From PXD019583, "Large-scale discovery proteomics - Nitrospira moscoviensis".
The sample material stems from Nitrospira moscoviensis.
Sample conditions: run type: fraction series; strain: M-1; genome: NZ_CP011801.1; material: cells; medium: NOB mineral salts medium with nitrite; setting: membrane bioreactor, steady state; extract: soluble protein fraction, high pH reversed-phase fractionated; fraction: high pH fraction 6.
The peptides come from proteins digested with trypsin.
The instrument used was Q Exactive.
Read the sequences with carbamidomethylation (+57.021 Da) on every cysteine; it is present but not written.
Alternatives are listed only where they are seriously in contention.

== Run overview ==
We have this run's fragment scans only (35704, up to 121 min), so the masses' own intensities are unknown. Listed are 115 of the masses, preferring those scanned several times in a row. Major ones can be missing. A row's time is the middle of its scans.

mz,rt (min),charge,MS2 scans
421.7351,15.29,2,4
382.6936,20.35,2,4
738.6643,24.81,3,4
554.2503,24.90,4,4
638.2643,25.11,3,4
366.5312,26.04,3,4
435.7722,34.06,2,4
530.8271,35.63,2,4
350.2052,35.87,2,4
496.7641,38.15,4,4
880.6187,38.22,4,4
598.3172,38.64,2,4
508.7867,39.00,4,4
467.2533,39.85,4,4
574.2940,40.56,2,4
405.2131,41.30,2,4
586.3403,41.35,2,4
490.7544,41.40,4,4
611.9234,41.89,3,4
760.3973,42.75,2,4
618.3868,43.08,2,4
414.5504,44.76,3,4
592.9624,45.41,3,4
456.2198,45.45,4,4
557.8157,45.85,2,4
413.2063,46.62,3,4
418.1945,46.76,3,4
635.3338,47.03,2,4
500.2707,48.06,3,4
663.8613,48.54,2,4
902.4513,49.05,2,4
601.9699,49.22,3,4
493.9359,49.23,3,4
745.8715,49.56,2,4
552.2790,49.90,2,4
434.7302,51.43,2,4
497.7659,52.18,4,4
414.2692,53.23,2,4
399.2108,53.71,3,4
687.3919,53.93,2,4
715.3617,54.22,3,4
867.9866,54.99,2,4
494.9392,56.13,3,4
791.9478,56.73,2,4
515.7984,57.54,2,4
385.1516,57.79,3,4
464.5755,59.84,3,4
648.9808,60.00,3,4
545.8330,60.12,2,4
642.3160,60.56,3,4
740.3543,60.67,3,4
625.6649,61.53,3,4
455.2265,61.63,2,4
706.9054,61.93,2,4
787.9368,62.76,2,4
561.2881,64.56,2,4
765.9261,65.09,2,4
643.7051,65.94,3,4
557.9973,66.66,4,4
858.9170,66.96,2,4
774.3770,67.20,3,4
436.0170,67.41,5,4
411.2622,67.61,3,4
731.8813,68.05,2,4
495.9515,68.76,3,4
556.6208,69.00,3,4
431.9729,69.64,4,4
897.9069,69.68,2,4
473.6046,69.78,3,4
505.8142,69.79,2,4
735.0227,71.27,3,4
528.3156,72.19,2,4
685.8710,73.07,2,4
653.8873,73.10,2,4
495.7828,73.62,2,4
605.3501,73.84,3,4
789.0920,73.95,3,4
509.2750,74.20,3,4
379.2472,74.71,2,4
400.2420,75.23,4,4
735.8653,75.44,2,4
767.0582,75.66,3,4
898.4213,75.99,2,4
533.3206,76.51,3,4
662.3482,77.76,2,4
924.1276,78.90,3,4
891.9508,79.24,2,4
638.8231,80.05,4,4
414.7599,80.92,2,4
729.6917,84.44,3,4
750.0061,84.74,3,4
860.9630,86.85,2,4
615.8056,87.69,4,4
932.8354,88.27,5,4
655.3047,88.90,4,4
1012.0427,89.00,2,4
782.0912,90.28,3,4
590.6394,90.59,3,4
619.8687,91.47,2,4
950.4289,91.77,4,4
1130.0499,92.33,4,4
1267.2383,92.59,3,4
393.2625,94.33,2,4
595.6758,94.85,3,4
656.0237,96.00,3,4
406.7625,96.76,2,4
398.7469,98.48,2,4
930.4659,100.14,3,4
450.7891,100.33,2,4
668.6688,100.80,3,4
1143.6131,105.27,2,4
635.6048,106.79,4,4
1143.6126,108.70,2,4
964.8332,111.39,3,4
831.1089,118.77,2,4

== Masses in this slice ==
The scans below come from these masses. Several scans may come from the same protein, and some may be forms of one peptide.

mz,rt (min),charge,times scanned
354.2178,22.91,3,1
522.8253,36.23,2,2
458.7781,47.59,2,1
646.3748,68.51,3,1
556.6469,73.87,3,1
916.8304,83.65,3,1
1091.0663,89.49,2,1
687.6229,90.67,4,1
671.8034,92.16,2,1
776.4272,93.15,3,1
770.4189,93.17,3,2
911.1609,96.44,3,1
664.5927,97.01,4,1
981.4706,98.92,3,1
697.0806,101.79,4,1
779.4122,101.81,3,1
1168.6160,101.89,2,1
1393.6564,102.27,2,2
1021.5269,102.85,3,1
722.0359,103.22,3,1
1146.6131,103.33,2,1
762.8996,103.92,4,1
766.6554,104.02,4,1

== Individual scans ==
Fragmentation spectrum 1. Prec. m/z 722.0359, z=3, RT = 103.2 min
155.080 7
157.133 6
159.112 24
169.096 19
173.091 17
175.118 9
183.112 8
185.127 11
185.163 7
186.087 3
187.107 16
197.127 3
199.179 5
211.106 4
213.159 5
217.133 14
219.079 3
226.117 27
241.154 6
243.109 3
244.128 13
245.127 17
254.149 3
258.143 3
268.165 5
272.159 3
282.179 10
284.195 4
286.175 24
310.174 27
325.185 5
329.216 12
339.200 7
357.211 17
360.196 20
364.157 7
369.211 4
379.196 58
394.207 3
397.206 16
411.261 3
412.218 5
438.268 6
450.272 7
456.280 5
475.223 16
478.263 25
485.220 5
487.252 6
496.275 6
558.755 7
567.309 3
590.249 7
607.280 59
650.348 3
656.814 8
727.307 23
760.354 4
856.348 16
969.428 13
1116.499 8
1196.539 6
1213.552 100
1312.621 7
Leading candidate: [Gln->pyro-Glu]-QVVSVATALVPFLEHDDANR 0.99
Protein: DNA-directed RNA polymerase subunit beta (rpoB, A0A0K2GAJ6)
Fragment ions:
ion	m/z
y1	175.118
y3	360.196
y4	475.223
y5	590.249
y6	727.307
y6 2+	364.157
y7	856.348
y8	969.428
y8 2+	485.220
y9	1116.499
y9 2+	558.755
y10	1213.552
y10 2+	607.280
y11	1312.621
y11 2+	656.814
b2	211.106
b3	310.174
b4	397.206
b5	496.275
b6	567.309
b4-H2O	379.196
b5-H2O	478.263
b7-H2O	650.348
a2	183.112
a3	282.179
a4	369.211
int. AT-H2O	155.080
int. AL-CO	157.133
int. VS-CO	159.112
int. VS-H2O	169.096
int. AT	173.091
int. AL	185.127
int. LV-CO	185.163
int. AN	186.087
int. VS	187.107
int. VP	197.127
int. LV	213.159
int. PF-CO	217.133
int. ATA-H2O	226.117
int. ATA	244.128
int. PF	245.127
int. VAT-H2O	254.149
int. SVA	258.143
int. VVS-H2O	268.165
int. VAT	272.159
int. ALV	284.195
int. VVS	286.175
int. VSVA	357.211
int. PFLE	487.252

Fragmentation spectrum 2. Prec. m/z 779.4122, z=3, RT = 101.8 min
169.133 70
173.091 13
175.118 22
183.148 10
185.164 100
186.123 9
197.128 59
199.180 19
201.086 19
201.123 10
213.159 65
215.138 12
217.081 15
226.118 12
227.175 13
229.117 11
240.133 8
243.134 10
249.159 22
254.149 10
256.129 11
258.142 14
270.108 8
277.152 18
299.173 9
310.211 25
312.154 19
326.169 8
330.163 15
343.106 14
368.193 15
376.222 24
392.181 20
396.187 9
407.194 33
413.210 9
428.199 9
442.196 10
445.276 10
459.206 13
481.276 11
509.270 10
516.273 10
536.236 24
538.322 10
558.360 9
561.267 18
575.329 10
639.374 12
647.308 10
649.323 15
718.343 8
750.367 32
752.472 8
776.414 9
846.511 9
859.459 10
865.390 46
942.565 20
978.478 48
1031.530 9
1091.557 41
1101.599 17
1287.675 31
Leading candidate: VIYLDTATATPVILDTLEMEK 0.99
Protein: DNA-directed RNA polymerase subunit beta (rpoB, A0A0K2GAJ6)
Fragment ions:
ion	m/z
y3	407.194
y4	536.236
y5	649.323
y6	750.367
y7	865.390
y8	978.478
y9	1091.557
y11	1287.675
b2	213.159
b3	376.222
b7	776.414
y2-H2O	258.142
b8-H2O	859.459
b10-H2O	1031.530
a2	185.164
int. PV-CO	169.133
int. TA	173.091
int. PV	197.128
int. IL-CO	199.180
int. LD-CO	201.123
int. TL	215.138
int. DT	217.081
int. IL	227.175
int. LD	229.117
int. LE	243.134
int. IY-CO	249.159
int. IY	277.152
int. PVI	310.211
int. LDT-H2O	312.154
int. LDT	330.163
int. YLD	392.181
int. DTLE	459.206
int. PVILD	538.322

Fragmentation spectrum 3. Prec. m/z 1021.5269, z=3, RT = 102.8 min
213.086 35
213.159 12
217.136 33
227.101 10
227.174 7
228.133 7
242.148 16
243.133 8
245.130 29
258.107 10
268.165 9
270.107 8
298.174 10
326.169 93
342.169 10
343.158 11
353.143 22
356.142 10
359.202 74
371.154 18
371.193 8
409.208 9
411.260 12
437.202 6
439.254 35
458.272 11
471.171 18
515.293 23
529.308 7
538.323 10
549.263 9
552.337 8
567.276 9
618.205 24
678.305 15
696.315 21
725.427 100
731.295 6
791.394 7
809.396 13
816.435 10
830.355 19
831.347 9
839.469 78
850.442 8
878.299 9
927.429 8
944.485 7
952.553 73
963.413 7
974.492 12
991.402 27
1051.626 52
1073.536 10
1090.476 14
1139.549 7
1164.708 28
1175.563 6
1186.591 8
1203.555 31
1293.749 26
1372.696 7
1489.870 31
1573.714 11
Leading candidate: VLPEEDM[Oxidation]PYLPDGTPVEIVLNPLGVPSR 0.99
Protein: DNA-directed RNA polymerase subunit beta (rpoB, A0A0K2GAJ6)
Fragment ions:
ion	m/z
y3	359.202
y4	458.272
y5	515.293
y7	725.427
y8	839.469
y9	952.553
y10	1051.626
y11	1164.708
y12	1293.749
y14	1489.870
b2	213.159
b4	439.254
b7	830.355
b9	1090.476
b10	1203.555
b14	1573.714
a4	411.260
a10	1175.563
int. PD	213.086
int. PE	227.101
int. LN	228.133
int. EI	243.133
int. PLG	268.165
int. PDG	270.107
int. TPV	298.174
int. LPD	326.169
int. PEE	356.142
int. PDGT	371.154
int. PEED	471.171
int. PVEIV	538.323
int. PDGTPV	567.276
int. PEEDM[Oxidation]	618.205

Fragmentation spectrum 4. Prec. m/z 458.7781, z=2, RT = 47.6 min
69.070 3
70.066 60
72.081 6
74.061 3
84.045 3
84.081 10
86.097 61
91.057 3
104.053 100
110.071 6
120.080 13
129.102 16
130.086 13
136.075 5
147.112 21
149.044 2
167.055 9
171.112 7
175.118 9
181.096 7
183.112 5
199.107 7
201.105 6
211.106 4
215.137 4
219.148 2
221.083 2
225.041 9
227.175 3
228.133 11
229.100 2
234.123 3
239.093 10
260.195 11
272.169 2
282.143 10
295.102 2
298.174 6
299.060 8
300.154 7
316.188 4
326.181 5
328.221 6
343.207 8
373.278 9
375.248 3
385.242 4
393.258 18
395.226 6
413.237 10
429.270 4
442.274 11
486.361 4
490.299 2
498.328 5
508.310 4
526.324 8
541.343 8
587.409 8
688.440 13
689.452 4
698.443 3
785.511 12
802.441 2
Leading candidate: MPTTILLK 0.99
Protein: DNA-directed RNA polymerase subunit beta (rpoB, A0A0K2GAJ6)
Fragment ions:
ion	m/z
y1	147.112
y2	260.195
y3	373.278
y4	486.361
y5	587.409
y7	785.511
y7 2+	393.258
b2	229.100
y1-H2O	129.102
y1-NH3	130.086
a2	201.105
int. PT-CO	171.112
int. PT-H2O	181.096
int. PT	199.107
int. TI	215.137
int. IL	227.175
int. PTT-H2O	282.143
int. PTT	300.154
int. TIL	328.221
int. PTTI	413.237
int. TTIL	429.270
int. PTTIL	526.324
immonium P	70.066
immonium T	74.061
immonium K-NH3	84.081
immonium L/I	86.097
immonium M	104.053

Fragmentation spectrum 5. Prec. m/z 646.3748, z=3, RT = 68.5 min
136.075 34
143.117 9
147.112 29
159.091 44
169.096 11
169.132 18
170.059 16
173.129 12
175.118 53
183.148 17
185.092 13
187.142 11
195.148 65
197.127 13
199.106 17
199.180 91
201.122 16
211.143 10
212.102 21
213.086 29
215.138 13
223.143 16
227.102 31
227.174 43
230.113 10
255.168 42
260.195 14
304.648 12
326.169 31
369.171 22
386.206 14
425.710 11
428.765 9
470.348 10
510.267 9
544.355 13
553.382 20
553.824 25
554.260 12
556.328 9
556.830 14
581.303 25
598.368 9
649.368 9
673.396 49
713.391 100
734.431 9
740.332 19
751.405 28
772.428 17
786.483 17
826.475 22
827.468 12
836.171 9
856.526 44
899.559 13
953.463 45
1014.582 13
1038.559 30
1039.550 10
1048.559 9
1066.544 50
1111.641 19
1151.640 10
Leading candidate: IRTNIDIPDLIEIQKR 0.99
Protein: DNA-directed RNA polymerase subunit beta (rpoB, A0A0K2GAJ6)
Fragment ions:
ion	m/z
y1	175.118
y4	544.355
y5	673.396
y6	786.483
y7	899.559
y8	1014.582
y9	1111.641
y9 2+	556.328
b5	598.368
b6	713.391
b7	826.475
b9	1038.559
b10	1151.640
int. DIP	326.169
Apparently also in the isolation window: LILSDGLAYATR, charge 2, m/z 646.86; its peaks: b2 227.174, y4 510.267, y5 581.303, y7 751.405, y9 953.463, y10 1066.544

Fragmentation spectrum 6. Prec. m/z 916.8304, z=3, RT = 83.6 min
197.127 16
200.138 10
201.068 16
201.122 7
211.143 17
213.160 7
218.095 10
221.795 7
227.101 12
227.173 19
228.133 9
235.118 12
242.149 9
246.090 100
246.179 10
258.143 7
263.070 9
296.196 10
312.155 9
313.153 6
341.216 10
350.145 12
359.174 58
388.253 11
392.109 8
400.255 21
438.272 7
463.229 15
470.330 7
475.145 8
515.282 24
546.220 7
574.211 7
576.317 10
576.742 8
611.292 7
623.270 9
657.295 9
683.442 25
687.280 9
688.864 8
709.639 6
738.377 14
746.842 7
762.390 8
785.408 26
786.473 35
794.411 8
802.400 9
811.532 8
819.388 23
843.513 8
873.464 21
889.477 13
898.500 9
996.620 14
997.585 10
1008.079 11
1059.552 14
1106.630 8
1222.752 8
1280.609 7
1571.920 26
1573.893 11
Leading candidate: MNLLDM[Oxidation]ETVLPHDLINAKPVVAAVK via the M+1 peak 0.90
Protein: DNA-directed RNA polymerase subunit beta (rpoB, A0A0K2GAJ6)
Fragment ions:
ion	m/z
y2	246.179
y4	388.253
y7	683.442
y8	811.532
y10	996.620
y15	1571.920
y15 2+	786.473
b2	246.090
b3	359.174
a2	218.095
int. VAA	242.149
int. PVV	296.196
int. NLL	341.216
int. PHD	350.145
int. DM[Oxidation]E	392.109
int. PVVAA	438.272
int. LPHD	463.229

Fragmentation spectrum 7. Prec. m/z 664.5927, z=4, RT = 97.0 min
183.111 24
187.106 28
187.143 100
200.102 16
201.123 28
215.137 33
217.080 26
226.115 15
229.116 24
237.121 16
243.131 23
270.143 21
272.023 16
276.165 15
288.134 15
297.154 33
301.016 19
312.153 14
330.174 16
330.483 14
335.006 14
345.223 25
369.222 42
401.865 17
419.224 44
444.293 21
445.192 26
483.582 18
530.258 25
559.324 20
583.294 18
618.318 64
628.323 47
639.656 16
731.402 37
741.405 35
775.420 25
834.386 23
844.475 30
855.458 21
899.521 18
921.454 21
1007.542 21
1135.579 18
Leading candidate: VTDEIEFLSAIEGDKYIIAQANSK via the M+1 peak 0.90
Protein: DNA-directed RNA polymerase subunit beta (rpoB, A0A0K2GAJ6)
Fragment ions:
ion	m/z
y4	419.224
y6	618.318
y7	731.402
y8	844.475
y9	1007.542
y14 2+	775.420
b2	201.123
b4	445.192
b7	834.386
y3-H2O	330.174
y5-NH3	530.258
y10-H2O 2+	559.324
b2-H2O	183.111

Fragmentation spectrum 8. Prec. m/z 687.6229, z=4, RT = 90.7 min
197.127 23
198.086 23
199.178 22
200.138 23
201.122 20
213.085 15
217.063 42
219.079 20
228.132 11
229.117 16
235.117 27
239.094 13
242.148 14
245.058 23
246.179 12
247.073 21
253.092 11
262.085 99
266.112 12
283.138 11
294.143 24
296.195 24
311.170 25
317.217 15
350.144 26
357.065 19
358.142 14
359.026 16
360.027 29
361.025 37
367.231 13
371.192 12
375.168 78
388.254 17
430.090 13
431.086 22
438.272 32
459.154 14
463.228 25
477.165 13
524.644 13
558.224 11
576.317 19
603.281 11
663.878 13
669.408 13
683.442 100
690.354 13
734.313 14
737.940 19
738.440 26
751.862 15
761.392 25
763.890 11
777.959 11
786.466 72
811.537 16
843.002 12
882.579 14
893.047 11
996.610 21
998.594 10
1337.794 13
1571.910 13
Leading candidate: M[Oxidation]NLLDMETVLPHDLINAKPVVAAVK 0.99
Protein: DNA-directed RNA polymerase subunit beta (rpoB, A0A0K2GAJ6)
Fragment ions:
ion	m/z
y2	246.179
y3	317.217
y4	388.254
y7	683.442
y8	811.537
y9	882.579
y10	996.610
y13	1337.794
y13 2+	669.408
y14 2+	737.940
y15	1571.910
y15 2+	786.466
y15 3+	524.644
y16 2+	843.002
b2	262.085
b3	375.168
b5	603.281
b6	734.313
y15-NH3 2+	777.959
y19-H2O 2+	998.594
b2-CH4SO	198.086
b2-NH3	245.058
b3-CH4SO	311.170
b3-NH3	358.142
int. PV	197.127
int. AK	200.138
int. TV	201.122
int. DM-CO	219.079
int. NL	228.132
int. LD	229.117
int. PH	235.117
int. VAA	242.148
int. DM	247.073
int. HD	253.092
int. PVV	296.195
int. PHD	350.144
int. PVVA	367.231
int. PVVAA	438.272
int. LPHD	463.228
int. DMET	477.165
int. PHDLIN	690.354
y14 2+ 13C	738.440

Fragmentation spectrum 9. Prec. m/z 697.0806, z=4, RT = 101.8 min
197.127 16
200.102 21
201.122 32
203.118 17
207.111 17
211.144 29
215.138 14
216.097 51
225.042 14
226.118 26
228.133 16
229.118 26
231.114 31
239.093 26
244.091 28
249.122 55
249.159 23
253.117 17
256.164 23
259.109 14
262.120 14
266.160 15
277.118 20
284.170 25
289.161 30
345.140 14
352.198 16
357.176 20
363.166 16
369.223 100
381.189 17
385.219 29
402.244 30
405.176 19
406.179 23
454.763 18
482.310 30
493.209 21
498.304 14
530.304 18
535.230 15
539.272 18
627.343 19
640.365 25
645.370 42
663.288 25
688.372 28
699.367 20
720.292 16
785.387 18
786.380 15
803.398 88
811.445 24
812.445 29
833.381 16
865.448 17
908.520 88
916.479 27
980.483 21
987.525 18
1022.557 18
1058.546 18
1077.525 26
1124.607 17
Leading candidate: EFFSSSQLSQFMDQTNPLAEITHK 0.90
Protein: DNA-directed RNA polymerase subunit beta (rpoB, A0A0K2GAJ6)
Fragment ions:
ion	m/z
y2	284.170
y3	385.219
y4	498.304
y5	627.343
y8	908.520
y8 2+	454.763
y9	1022.557
b2	277.118
y2-H2O	266.160
b2-H2O	259.109
b3-H2O	406.179
b4-H2O	493.209
a2	249.122
int. DQT	345.140
int. ITH	352.198
int. SQF	363.166
Apparently also in the isolation window: GFGFVEMSSDSEAQAAIAALNGTQLGGR, charge 4, m/z 696.83; its peaks: b3 262.120, y3 289.161, y4 402.244, y5 530.304, y7 688.372

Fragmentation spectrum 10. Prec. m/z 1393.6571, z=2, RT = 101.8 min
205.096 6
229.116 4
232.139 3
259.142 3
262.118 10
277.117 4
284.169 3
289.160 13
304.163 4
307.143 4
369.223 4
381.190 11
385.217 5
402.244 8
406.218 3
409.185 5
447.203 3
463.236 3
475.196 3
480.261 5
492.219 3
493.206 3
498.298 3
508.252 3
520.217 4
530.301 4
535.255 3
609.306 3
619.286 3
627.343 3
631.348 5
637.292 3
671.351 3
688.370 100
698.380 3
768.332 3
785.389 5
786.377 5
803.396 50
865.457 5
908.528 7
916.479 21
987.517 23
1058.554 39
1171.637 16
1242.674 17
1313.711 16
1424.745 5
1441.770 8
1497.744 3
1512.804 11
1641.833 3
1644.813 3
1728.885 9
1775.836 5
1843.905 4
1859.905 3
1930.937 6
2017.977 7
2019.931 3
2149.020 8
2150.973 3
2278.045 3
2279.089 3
Leading candidate: EFFSSSQLSQFMDQTNPLAEITHK via the M+1 peak 0.90
Protein: DNA-directed RNA polymerase subunit beta (rpoB, A0A0K2GAJ6)
Fragment ions:
ion	m/z
y2	284.169
y3	385.217
y4	498.298
y5	627.343
y6	698.380
y8	908.528
y13	1497.744
y14	1644.813
y16	1859.905
b2	277.117
b4-H2O	493.206

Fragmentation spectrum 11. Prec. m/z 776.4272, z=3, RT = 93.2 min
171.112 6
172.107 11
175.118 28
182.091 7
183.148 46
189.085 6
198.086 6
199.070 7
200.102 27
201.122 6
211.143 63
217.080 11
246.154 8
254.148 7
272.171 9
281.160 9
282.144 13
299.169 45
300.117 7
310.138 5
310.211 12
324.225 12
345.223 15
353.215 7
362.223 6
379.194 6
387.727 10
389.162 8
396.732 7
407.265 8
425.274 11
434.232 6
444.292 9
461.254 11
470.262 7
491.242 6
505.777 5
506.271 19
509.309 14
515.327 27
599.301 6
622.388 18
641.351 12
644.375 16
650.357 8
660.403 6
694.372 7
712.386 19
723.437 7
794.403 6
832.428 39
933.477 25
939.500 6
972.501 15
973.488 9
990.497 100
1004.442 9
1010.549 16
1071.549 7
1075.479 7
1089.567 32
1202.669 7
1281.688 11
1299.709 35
Leading candidate: QAVPLITSEAP[Oxidation]LVGTGMEAVVAR via the M+2 peak 0.90
Protein: DNA-directed RNA polymerase subunit beta (rpoB, A0A0K2GAJ6)
Fragment ions:
ion	m/z
y1	175.118
y2	246.154
y3	345.223
y4	444.292
y5	515.327
y6	644.375
y8	832.428
y9	933.477
y10	990.497
y11	1089.567
b2	200.102
b3	299.169
b5	509.309
b6	622.388
b7	723.437
b9	939.500
b10	1010.549
y10-H2O	972.501
y11-H2O	1071.549
b2-H2O	182.091
b3-H2O	281.160
b3-NH3	282.144
b4-NH3	379.194
a2	172.107
int. AV	171.112
int. PL-CO	183.148
int. TS	189.085
int. SE-H2O	199.070
int. PL	211.143
int. SE	217.080
int. VPL	310.211
int. PLI	324.225
int. TSEA	389.162
int. PLIT	425.274
int. PLITSE	641.351

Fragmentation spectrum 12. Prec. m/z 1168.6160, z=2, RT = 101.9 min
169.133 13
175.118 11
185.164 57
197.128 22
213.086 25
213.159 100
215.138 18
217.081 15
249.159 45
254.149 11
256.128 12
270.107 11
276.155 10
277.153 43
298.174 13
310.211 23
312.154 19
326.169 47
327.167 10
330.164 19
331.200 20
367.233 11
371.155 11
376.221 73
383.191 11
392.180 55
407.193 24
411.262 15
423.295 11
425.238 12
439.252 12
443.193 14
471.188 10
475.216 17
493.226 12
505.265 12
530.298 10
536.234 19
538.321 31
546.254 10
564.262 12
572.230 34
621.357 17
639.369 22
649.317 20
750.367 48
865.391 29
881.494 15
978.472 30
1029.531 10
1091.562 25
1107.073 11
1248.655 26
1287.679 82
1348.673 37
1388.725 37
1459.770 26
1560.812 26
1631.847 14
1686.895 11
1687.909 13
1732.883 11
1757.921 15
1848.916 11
The same neutral mass as scan 2, in a different charge state and at about the same time. The peaks in common include scan 2's y3, y4, y5, y6, y7, y8, y9 and y11.
Leading candidate: VIYLDTATATPVILDTLEMEK 0.99
Protein: DNA-directed RNA polymerase subunit beta (rpoB, A0A0K2GAJ6)
Fragment ions:
ion	m/z
y2	276.155
y3	407.193
y4	536.234
y5	649.317
y6	750.367
y7	865.391
y8	978.472
y9	1091.562
y11	1287.679
y12	1388.725
y13	1459.770
y14	1560.812
y15	1631.847
y16	1732.883
b2	213.159
b3	376.221
b16	1687.909
a2	185.164
int. PV-CO	169.133
int. PV	197.128
int. TL	215.138
int. DT	217.081
int. IY-CO	249.159
int. IY	277.153
int. TPV	298.174
int. PVI	310.211
int. LDT-H2O	312.154
int. LDT	330.164
int. YLD	392.180
int. PVIL	423.295
int. YLDT	493.226
int. IYLD	505.265
int. PVILD	538.321
int. PVILDT	639.369

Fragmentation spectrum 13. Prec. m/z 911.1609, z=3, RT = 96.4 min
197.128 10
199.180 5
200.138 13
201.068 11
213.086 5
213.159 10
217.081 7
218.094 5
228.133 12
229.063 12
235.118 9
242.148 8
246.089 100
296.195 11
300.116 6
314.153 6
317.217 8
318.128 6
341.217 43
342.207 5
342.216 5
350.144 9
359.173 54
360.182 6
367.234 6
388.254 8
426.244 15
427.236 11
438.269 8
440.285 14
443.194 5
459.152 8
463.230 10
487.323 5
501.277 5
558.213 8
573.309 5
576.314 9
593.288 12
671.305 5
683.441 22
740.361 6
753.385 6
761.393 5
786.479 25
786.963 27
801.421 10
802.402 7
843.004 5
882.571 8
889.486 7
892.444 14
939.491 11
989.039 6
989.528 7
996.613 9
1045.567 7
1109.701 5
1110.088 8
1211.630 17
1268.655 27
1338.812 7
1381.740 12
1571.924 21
Against scan 8, this peptide measures about 16.00 Da lighter. Shared peaks include that scan's y3, y4, y7, y9, y10, y15 and y16 2+. Moved by the same mass: scan 8's b2 to 246.089, b3 to 359.173.
Leading candidate: MNLLDMETVLPHDLINAKPVVAAVK 0.90
Protein: DNA-directed RNA polymerase subunit beta (rpoB, A0A0K2GAJ6)
Fragment ions:
ion	m/z
y3	317.217
y4	388.254
y5	487.323
y7	683.441
y9	882.571
y10	996.613
y11	1109.701
y15	1571.924
y16 2+	843.004
b2	246.089
b3	359.173
b2-NH3	229.063
a2	218.094
int. VAA	242.148
int. PVV	296.195
int. NLL	341.217
int. PHD	350.144
int. PVVA	367.234
int. PVVAA	438.269
int. LPHD	463.230
int. PHDLI	576.314

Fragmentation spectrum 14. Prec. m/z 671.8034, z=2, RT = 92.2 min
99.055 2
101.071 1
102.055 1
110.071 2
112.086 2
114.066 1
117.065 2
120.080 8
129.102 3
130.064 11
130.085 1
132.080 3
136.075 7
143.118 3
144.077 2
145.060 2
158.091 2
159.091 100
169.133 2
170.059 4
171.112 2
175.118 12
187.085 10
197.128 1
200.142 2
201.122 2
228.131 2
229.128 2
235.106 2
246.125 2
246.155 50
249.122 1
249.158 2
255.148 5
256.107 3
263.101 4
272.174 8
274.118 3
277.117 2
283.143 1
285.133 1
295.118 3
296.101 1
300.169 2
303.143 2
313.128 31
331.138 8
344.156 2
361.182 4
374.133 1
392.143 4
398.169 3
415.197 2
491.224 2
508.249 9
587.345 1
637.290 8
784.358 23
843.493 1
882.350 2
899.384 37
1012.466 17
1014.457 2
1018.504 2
Leading candidate: GSWLDFEFDAR 0.99
Protein: DNA-directed RNA polymerase subunit beta (rpoB, A0A0K2GAJ6)
Fragment ions:
ion	m/z
y1	175.118
y2	246.155
y3	361.182
y4	508.249
y5	637.290
y6	784.358
y7	899.384
y8	1012.466
b2	145.060
b3	331.138
y1-NH3	158.091
y2-NH3	229.128
y3-NH3	344.156
y4-NH3	491.224
y7-NH3	882.350
b3-H2O	313.128
a2	117.065
a3	303.143
int. DF-CO	235.106
int. SW-CO	246.125
int. FE-CO	249.122
int. SW-H2O	256.107
int. DF	263.101
int. WL-CO	272.174
int. SW	274.118
int. FE	277.117
int. WL	300.169
int. DFE-H2O	374.133
int. DFE	392.143
int. WLD	415.197
immonium E	102.055
immonium R-NH3	112.086
immonium F	120.080
immonium W	159.091

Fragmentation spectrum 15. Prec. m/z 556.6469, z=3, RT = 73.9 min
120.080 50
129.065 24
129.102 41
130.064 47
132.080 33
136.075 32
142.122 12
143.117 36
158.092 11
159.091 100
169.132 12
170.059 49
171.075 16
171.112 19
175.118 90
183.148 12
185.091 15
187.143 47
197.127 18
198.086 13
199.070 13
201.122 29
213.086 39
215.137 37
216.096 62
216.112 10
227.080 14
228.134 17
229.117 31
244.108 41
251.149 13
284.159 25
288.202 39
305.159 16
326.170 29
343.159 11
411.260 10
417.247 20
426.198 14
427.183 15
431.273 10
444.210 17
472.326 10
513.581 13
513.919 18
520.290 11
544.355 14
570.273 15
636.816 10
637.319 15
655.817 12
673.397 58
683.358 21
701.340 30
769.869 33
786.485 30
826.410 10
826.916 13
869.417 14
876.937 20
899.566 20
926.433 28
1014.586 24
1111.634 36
Compared with scan 5, this peptide measures about 269.18 Da lighter. Recurring here: scan 5's y1, y4, y5, y6, y7, y8 and y9. Shifted by that mass: that scan's b6 to 444.210 (b4 here).
Leading candidate: TNIDIPDLIEIQKR 0.99
Protein: DNA-directed RNA polymerase subunit beta (rpoB, A0A0K2GAJ6)
Fragment ions:
ion	m/z
y1	175.118
y3	431.273
y4	544.355
y5	673.397
y6	786.485
y7	899.566
y8	1014.586
y9	1111.634
b2	216.096
b4	444.210
y1-NH3	158.092
b2-H2O	198.086
b2-NH3	199.070
b4-H2O	426.198
b4-NH3	427.183
b6-NH3	637.319
int. DIP	326.170
int. NID	343.159

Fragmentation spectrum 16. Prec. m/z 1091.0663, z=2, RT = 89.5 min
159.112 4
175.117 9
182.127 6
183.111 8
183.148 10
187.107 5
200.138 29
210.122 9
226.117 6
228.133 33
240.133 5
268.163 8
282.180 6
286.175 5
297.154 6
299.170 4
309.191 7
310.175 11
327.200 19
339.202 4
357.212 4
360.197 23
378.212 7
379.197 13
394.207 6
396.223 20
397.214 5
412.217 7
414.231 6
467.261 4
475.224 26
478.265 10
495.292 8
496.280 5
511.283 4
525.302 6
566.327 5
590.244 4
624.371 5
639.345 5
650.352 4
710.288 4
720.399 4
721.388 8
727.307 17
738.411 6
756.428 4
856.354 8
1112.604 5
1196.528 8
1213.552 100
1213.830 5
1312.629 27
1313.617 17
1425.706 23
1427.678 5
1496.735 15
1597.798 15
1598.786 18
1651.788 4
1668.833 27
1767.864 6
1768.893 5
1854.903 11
Compared with scan 1, the neutral mass is about 17.03 Da heavier. Recurring here: scan 1's y1, y3, y4, y5, y6, y7, y10 and y11. Shifted by that mass: that scan's b2 to 228.133, b3 to 327.200, b4 to 414.231.
Leading candidate: QVVSVATALVPFLEHDDANR 0.99
Protein: DNA-directed RNA polymerase subunit beta (rpoB, A0A0K2GAJ6)
Fragment ions:
ion	m/z
y1	175.117
y3	360.197
y4	475.224
y5	590.244
y6	727.307
y7	856.354
y10	1213.552
y11	1312.629
y12	1425.706
y13	1496.735
y14	1597.798
y15	1668.833
y16	1767.864
y17	1854.903
b2	228.133
b3	327.200
b4	414.231
b8	756.428
y6-NH3	710.288
y10-NH3	1196.528
y15-NH3	1651.788
b2-H2O	210.122
b3-H2O	309.191
b3-NH3	310.175
b4-H2O	396.223
b4-NH3	397.214
b5-H2O	495.292
b5-NH3	496.280
b6-H2O	566.327
b8-H2O	738.411
a2	200.138
int. VS-CO	159.112
int. VS	187.107
int. VVS-H2O	268.163
int. VVS	286.175
int. VSVA	357.212

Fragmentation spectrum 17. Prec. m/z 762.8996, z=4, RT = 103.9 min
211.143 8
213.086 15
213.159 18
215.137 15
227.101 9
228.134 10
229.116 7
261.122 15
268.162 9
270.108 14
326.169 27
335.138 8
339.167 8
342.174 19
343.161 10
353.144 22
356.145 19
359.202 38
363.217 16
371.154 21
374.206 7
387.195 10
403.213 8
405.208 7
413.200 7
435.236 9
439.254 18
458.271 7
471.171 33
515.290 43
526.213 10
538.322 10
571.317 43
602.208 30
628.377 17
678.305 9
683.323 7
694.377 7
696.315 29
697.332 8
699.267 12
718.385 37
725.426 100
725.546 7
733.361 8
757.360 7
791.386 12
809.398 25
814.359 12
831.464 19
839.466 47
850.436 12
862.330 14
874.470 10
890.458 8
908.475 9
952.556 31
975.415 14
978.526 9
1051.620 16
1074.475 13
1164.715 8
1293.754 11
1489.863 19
Leading candidate: VLPEEDMPYLPDGTPVEIVLNPLGVPSR via the M+2 peak 0.99
Protein: DNA-directed RNA polymerase subunit beta (rpoB, A0A0K2GAJ6)
Fragment ions:
ion	m/z
y3	359.202
y4	458.271
y5	515.290
y6	628.377
y7	725.426
y7 2+	363.217
y8	839.466
y9	952.556
y10	1051.620
y11	1164.715
y12	1293.754
y14	1489.863
b2	213.159
b4	439.254
b6	683.323
b7	814.359
b9	1074.475
y3-NH3	342.174
y19-NH3 2+	978.526
int. LP	211.143
int. PD	213.086
int. PE	227.101
int. LN	228.134
int. VE	229.116
int. PY	261.122
int. PLG	268.162
int. PDG	270.108
int. LPD	326.169
int. PEE	356.145
int. PDGT	371.154
int. PYL	374.206
int. PEED	471.171
int. PVEIV	538.322
int. PEEDM	602.208
int. PEEDMP	699.267

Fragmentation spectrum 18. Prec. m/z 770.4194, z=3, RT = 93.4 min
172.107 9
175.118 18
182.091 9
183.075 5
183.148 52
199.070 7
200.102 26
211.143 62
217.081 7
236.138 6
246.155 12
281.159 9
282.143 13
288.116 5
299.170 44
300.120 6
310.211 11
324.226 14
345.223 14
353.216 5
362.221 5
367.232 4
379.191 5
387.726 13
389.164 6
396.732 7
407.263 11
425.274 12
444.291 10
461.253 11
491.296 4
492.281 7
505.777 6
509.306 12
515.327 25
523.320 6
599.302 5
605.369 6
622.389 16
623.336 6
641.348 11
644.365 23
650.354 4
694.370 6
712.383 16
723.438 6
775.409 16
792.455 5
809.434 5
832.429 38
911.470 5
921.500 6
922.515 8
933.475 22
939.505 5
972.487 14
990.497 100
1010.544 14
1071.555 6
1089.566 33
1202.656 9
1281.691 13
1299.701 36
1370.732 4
Leading candidate: QAVPLITSEAPLVGTGMEAVVAR 0.99
Protein: DNA-directed RNA polymerase subunit beta (rpoB, A0A0K2GAJ6)
Fragment ions:
ion	m/z
y1	175.118
y2	246.155
y3	345.223
y4	444.291
y5	515.327
y6	644.365
y7	775.409
y8	832.429
y9	933.475
y10	990.497
y11	1089.566
y12	1202.656
y13	1299.701
y13 2+	650.354
y14	1370.732
b2	200.102
b3	299.170
b5	509.306
b6	622.389
b7	723.438
b9	939.505
b10	1010.544
y10-H2O	972.487
y11-H2O	1071.555
y13-H2O	1281.691
y13-H2O 2+	641.348
b2-H2O	182.091
b2-NH3	183.075
b3-H2O	281.159
b3-NH3	282.143
b4-NH3	379.191
b5-H2O	491.296
b5-NH3	492.281
b8-H2O	792.455
b9-H2O	921.500
a2	172.107
int. PL-CO	183.148
int. SE-H2O	199.070
int. PL	211.143
int. SE	217.081
int. SEA	288.116
int. VPL	310.211
int. PLI	324.226
int. PLVG	367.232
int. TSEA	389.164
int. PLIT	425.274

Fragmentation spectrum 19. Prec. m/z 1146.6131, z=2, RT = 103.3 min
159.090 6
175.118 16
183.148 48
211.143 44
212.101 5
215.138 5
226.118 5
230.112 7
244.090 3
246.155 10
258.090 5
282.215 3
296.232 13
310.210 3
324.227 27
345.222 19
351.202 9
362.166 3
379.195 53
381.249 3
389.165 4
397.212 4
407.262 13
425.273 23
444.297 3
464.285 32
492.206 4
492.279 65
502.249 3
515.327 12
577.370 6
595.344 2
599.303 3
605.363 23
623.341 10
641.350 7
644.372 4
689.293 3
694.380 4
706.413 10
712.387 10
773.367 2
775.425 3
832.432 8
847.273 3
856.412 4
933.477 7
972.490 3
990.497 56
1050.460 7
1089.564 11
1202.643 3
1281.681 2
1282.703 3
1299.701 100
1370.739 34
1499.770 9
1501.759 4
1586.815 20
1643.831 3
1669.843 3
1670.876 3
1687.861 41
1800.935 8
Relative to scan 18, the neutral mass is about 17.02 Da lighter. Shared peaks include that scan's y6, y8, y9, y10, y11, y12, y13 and y14. Shifted by that mass: that scan's b5 to 492.279, b6 to 605.363, b7 to 706.413.
Leading candidate: [Gln->pyro-Glu]-QAVPLITSEAPLVGTGMEAVVAR 0.98
Protein: DNA-directed RNA polymerase subunit beta (rpoB, A0A0K2GAJ6)
Fragment ions:
ion	m/z
y1	175.118
y2	246.155
y3	345.222
y5	515.327
y6	644.372
y8	832.432
y9	933.477
y10	990.497
y11	1089.564
y12	1202.643
y13	1299.701
y14	1370.739
y15	1499.770
y16	1586.815
y17	1687.861
y18	1800.935
b4	379.195
b5	492.279
b6	605.363
b7	706.413
y10-H2O	972.490
y13-H2O	1281.681
y13-H2O 2+	641.350
y17-H2O	1669.843
b4-NH3	362.166
b8-H2O	775.425
a4	351.202
a5	464.285
a6	577.370
int. PL-CO	183.148
int. PL	211.143
int. IT	215.138
int. VPL	310.210
int. PLI	324.227
int. AVPL	381.249
int. TSEA	389.165
int. PLIT	425.273

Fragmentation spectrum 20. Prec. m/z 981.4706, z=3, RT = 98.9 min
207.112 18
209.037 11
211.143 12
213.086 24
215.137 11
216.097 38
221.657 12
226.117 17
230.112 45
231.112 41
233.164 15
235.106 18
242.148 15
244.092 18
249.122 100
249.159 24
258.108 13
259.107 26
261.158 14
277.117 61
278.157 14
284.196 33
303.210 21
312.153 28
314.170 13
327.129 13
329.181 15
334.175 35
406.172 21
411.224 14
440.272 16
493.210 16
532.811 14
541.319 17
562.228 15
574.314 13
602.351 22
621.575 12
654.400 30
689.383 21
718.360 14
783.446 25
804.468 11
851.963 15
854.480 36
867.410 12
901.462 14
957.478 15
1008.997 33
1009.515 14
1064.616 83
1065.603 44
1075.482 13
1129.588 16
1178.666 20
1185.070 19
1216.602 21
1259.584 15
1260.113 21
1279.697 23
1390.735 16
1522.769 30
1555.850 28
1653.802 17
Leading candidate: EFFSSSQLSQ[Deamidated]FMDQTNPLAEITHKR 0.60; EFFSSSQLSQFMDQ[Deamidated]TNPLAEITHKR 0.20; EFFSSSQ[Deamidated]LSQFMDQTNPLAEITHKR 0.05
Positional isomers that this scan does not fully resolve.
Protein: DNA-directed RNA polymerase subunit beta (rpoB, A0A0K2GAJ6)
Fragment ions under the best match:
ion	m/z
y2	303.210
y3	440.272
y4	541.319
y5	654.400
y6	783.446
y7	854.480
y9	1064.616
y9 2+	532.811
y10	1178.666
y11	1279.697
y13	1522.769
y17 2+	1008.997
y21 2+	1216.602
y22 2+	1260.113
b2	277.117
y12-NH3	1390.735
b2-H2O	259.107
b3-H2O	406.172
b4-H2O	493.210
a2	249.122
int. FS-CO	207.112
int. PL	211.143
int. IT	215.137
int. SQ	216.097
int. QT	230.112
int. FS	235.106
int. QL	242.148
int. DQ	244.092
int. LAE	314.170
int. SQL	329.181
int. PLAE	411.224

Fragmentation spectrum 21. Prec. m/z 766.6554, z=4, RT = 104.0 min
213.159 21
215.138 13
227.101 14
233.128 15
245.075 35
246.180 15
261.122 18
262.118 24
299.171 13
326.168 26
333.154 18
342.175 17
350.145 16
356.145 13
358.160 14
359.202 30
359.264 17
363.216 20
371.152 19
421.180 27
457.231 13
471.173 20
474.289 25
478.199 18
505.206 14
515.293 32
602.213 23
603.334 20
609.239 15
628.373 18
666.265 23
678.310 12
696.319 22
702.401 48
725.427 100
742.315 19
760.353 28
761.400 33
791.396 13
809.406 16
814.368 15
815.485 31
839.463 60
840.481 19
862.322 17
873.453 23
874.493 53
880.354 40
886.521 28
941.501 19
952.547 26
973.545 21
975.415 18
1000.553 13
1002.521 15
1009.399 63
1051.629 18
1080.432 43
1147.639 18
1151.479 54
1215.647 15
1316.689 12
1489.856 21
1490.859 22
Leading candidate: VLPEEDM[Oxidation]PYLPDGTPVEIVLNPLGVPSR via the M+1 peak 0.80
Protein: DNA-directed RNA polymerase subunit beta (rpoB, A0A0K2GAJ6), if the peptide is right
Fragment ions:
ion	m/z
y3	359.202
y5	515.293
y6	628.373
y7	725.427
y7 2+	363.216
y8	839.463
y9	952.547
y10	1051.629
y14	1489.856
b2	213.159
y3-NH3	342.175
y17-NH3 2+	873.453
int. LPD	326.168
int. PEE	356.145
int. PDGT	371.152
int. PEED	471.173
y14 13C	1490.859

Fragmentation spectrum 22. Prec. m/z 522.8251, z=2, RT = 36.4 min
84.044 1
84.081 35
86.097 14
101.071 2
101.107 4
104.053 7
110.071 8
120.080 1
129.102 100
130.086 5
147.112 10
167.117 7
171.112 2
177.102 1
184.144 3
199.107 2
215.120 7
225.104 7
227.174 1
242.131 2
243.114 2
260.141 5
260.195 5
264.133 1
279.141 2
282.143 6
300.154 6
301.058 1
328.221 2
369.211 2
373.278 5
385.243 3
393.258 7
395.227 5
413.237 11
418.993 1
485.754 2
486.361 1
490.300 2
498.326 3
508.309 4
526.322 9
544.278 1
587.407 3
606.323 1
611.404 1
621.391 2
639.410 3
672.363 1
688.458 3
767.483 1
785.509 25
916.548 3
Relative to scan 4, the neutral mass is about 128.09 Da heavier. Recurring here: scan 4's y1, y2, y3, y4, y5, y7 and y7 2+.
Leading candidate: KMPTTILLK 0.99
Protein: DNA-directed RNA polymerase subunit beta (rpoB, A0A0K2GAJ6)
Fragment ions:
ion	m/z
y1	147.112
y2	260.195
y3	373.278
y4	486.361
y5	587.407
y6	688.458
y7	785.509
y7 2+	393.258
y8	916.548
b2	260.141
y1-H2O	129.102
y1-NH3	130.086
b2-H2O	242.131
b2-NH3	243.114
a1	101.107
int. PTT-H2O	282.143
int. PTT	300.154
int. TIL	328.221
int. PTTI	413.237
int. PTTIL	526.322
immonium K-NH3	84.081
immonium L/I	86.097
immonium M	104.053

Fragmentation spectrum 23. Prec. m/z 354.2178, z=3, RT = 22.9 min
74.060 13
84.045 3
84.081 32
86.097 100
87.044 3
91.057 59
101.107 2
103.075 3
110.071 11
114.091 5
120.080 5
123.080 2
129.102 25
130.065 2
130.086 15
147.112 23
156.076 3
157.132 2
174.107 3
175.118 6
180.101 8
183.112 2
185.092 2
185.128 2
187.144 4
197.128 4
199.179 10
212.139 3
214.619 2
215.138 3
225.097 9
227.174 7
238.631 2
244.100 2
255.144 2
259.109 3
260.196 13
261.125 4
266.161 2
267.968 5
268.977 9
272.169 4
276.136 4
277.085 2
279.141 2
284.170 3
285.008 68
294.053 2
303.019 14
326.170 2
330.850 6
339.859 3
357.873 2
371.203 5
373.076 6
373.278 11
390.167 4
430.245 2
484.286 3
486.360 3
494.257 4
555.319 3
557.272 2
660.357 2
Against scan 22, this peptide measures about 16.00 Da heavier. The peaks in common include that scan's y1, y2, y3 and y4. Shifted by that mass: that scan's b2 to 276.136.
Leading candidate: KM[Oxidation]PTTILLK 0.95
Protein: DNA-directed RNA polymerase subunit beta (rpoB, A0A0K2GAJ6)
Fragment ions:
ion	m/z
y1	147.112
y1 2+	74.060
y2	260.196
y3	373.278
y3 2+	187.144
y4	486.360
b2	276.136
y1-H2O	129.102
y1-NH3	130.086
b2-CH4SO	212.139
b2-NH3	259.109
b5-H2O	557.272
b5-H2O 2+	279.141
a1	101.107
immonium K-NH3	84.081
immonium L/I	86.097
Apparently also in the isolation window: LM[Oxidation]EIALSHK, charge 3, m/z 353.19; its peaks: b2 261.125, y2 284.170, y3 371.203, b3 390.167, y4 484.286, y5 555.319

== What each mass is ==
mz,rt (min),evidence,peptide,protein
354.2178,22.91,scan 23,KM[Oxidation]PTTILLK,rpoB
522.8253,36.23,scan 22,KMPTTILLK,rpoB
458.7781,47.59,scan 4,MPTTILLK,rpoB
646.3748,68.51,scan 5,IRTNIDIPDLIEIQKR,rpoB
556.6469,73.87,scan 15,TNIDIPDLIEIQKR,rpoB
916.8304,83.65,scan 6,MNLLDM[Oxidation]ETVLPHDLINAKPVVAAVK via the M+1 peak,rpoB
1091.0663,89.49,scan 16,QVVSVATALVPFLEHDDANR,rpoB
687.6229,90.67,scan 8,M[Oxidation]NLLDMETVLPHDLINAKPVVAAVK,rpoB
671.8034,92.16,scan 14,GSWLDFEFDAR,rpoB
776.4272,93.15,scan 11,QAVPLITSEAP[Oxidation]LVGTGMEAVVAR via the M+2 peak,rpoB
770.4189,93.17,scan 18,QAVPLITSEAPLVGTGMEAVVAR,rpoB
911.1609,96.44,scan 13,MNLLDMETVLPHDLINAKPVVAAVK,rpoB
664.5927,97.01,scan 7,VTDEIEFLSAIEGDKYIIAQANSK via the M+1 peak,rpoB
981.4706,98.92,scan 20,EFFSSSQLSQ[Deamidated]FMDQTNPLAEITHKR (site uncertain),rpoB
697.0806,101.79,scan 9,EFFSSSQLSQFMDQTNPLAEITHK,rpoB
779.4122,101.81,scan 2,VIYLDTATATPVILDTLEMEK,rpoB
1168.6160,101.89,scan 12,VIYLDTATATPVILDTLEMEK,rpoB
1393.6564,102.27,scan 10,EFFSSSQLSQFMDQTNPLAEITHK via the M+1 peak,rpoB
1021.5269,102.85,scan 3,VLPEEDM[Oxidation]PYLPDGTPVEIVLNPLGVPSR,rpoB
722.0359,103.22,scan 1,[Gln->pyro-Glu]-QVVSVATALVPFLEHDDANR,rpoB
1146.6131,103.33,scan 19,[Gln->pyro-Glu]-QAVPLITSEAPLVGTGMEAVVAR,rpoB
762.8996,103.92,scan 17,VLPEEDMPYLPDGTPVEIVLNPLGVPSR via the M+2 peak,rpoB
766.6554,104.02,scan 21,VLPEEDM[Oxidation]PYLPDGTPVEIVLNPLGVPSR via the M+1 peak (uncertain),"rpoB, if the peptide is right"

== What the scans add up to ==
- Scans 1, 2, 3, 4, 5, 6, 7, 8, 9, 10, 11, 12, 13, 14, 15, 16, 17, 18, 19, 20, 22 and 23: 13 peptides of DNA-directed RNA polymerase subunit beta (rpoB, A0A0K2GAJ6). These scans cover residues 18-33, 187-197, 209-217, 342-362, 486-535, 606-629, 666-685, 695-717 and 1107-1134 of its 1318 residues. Scan 21 may belong here too.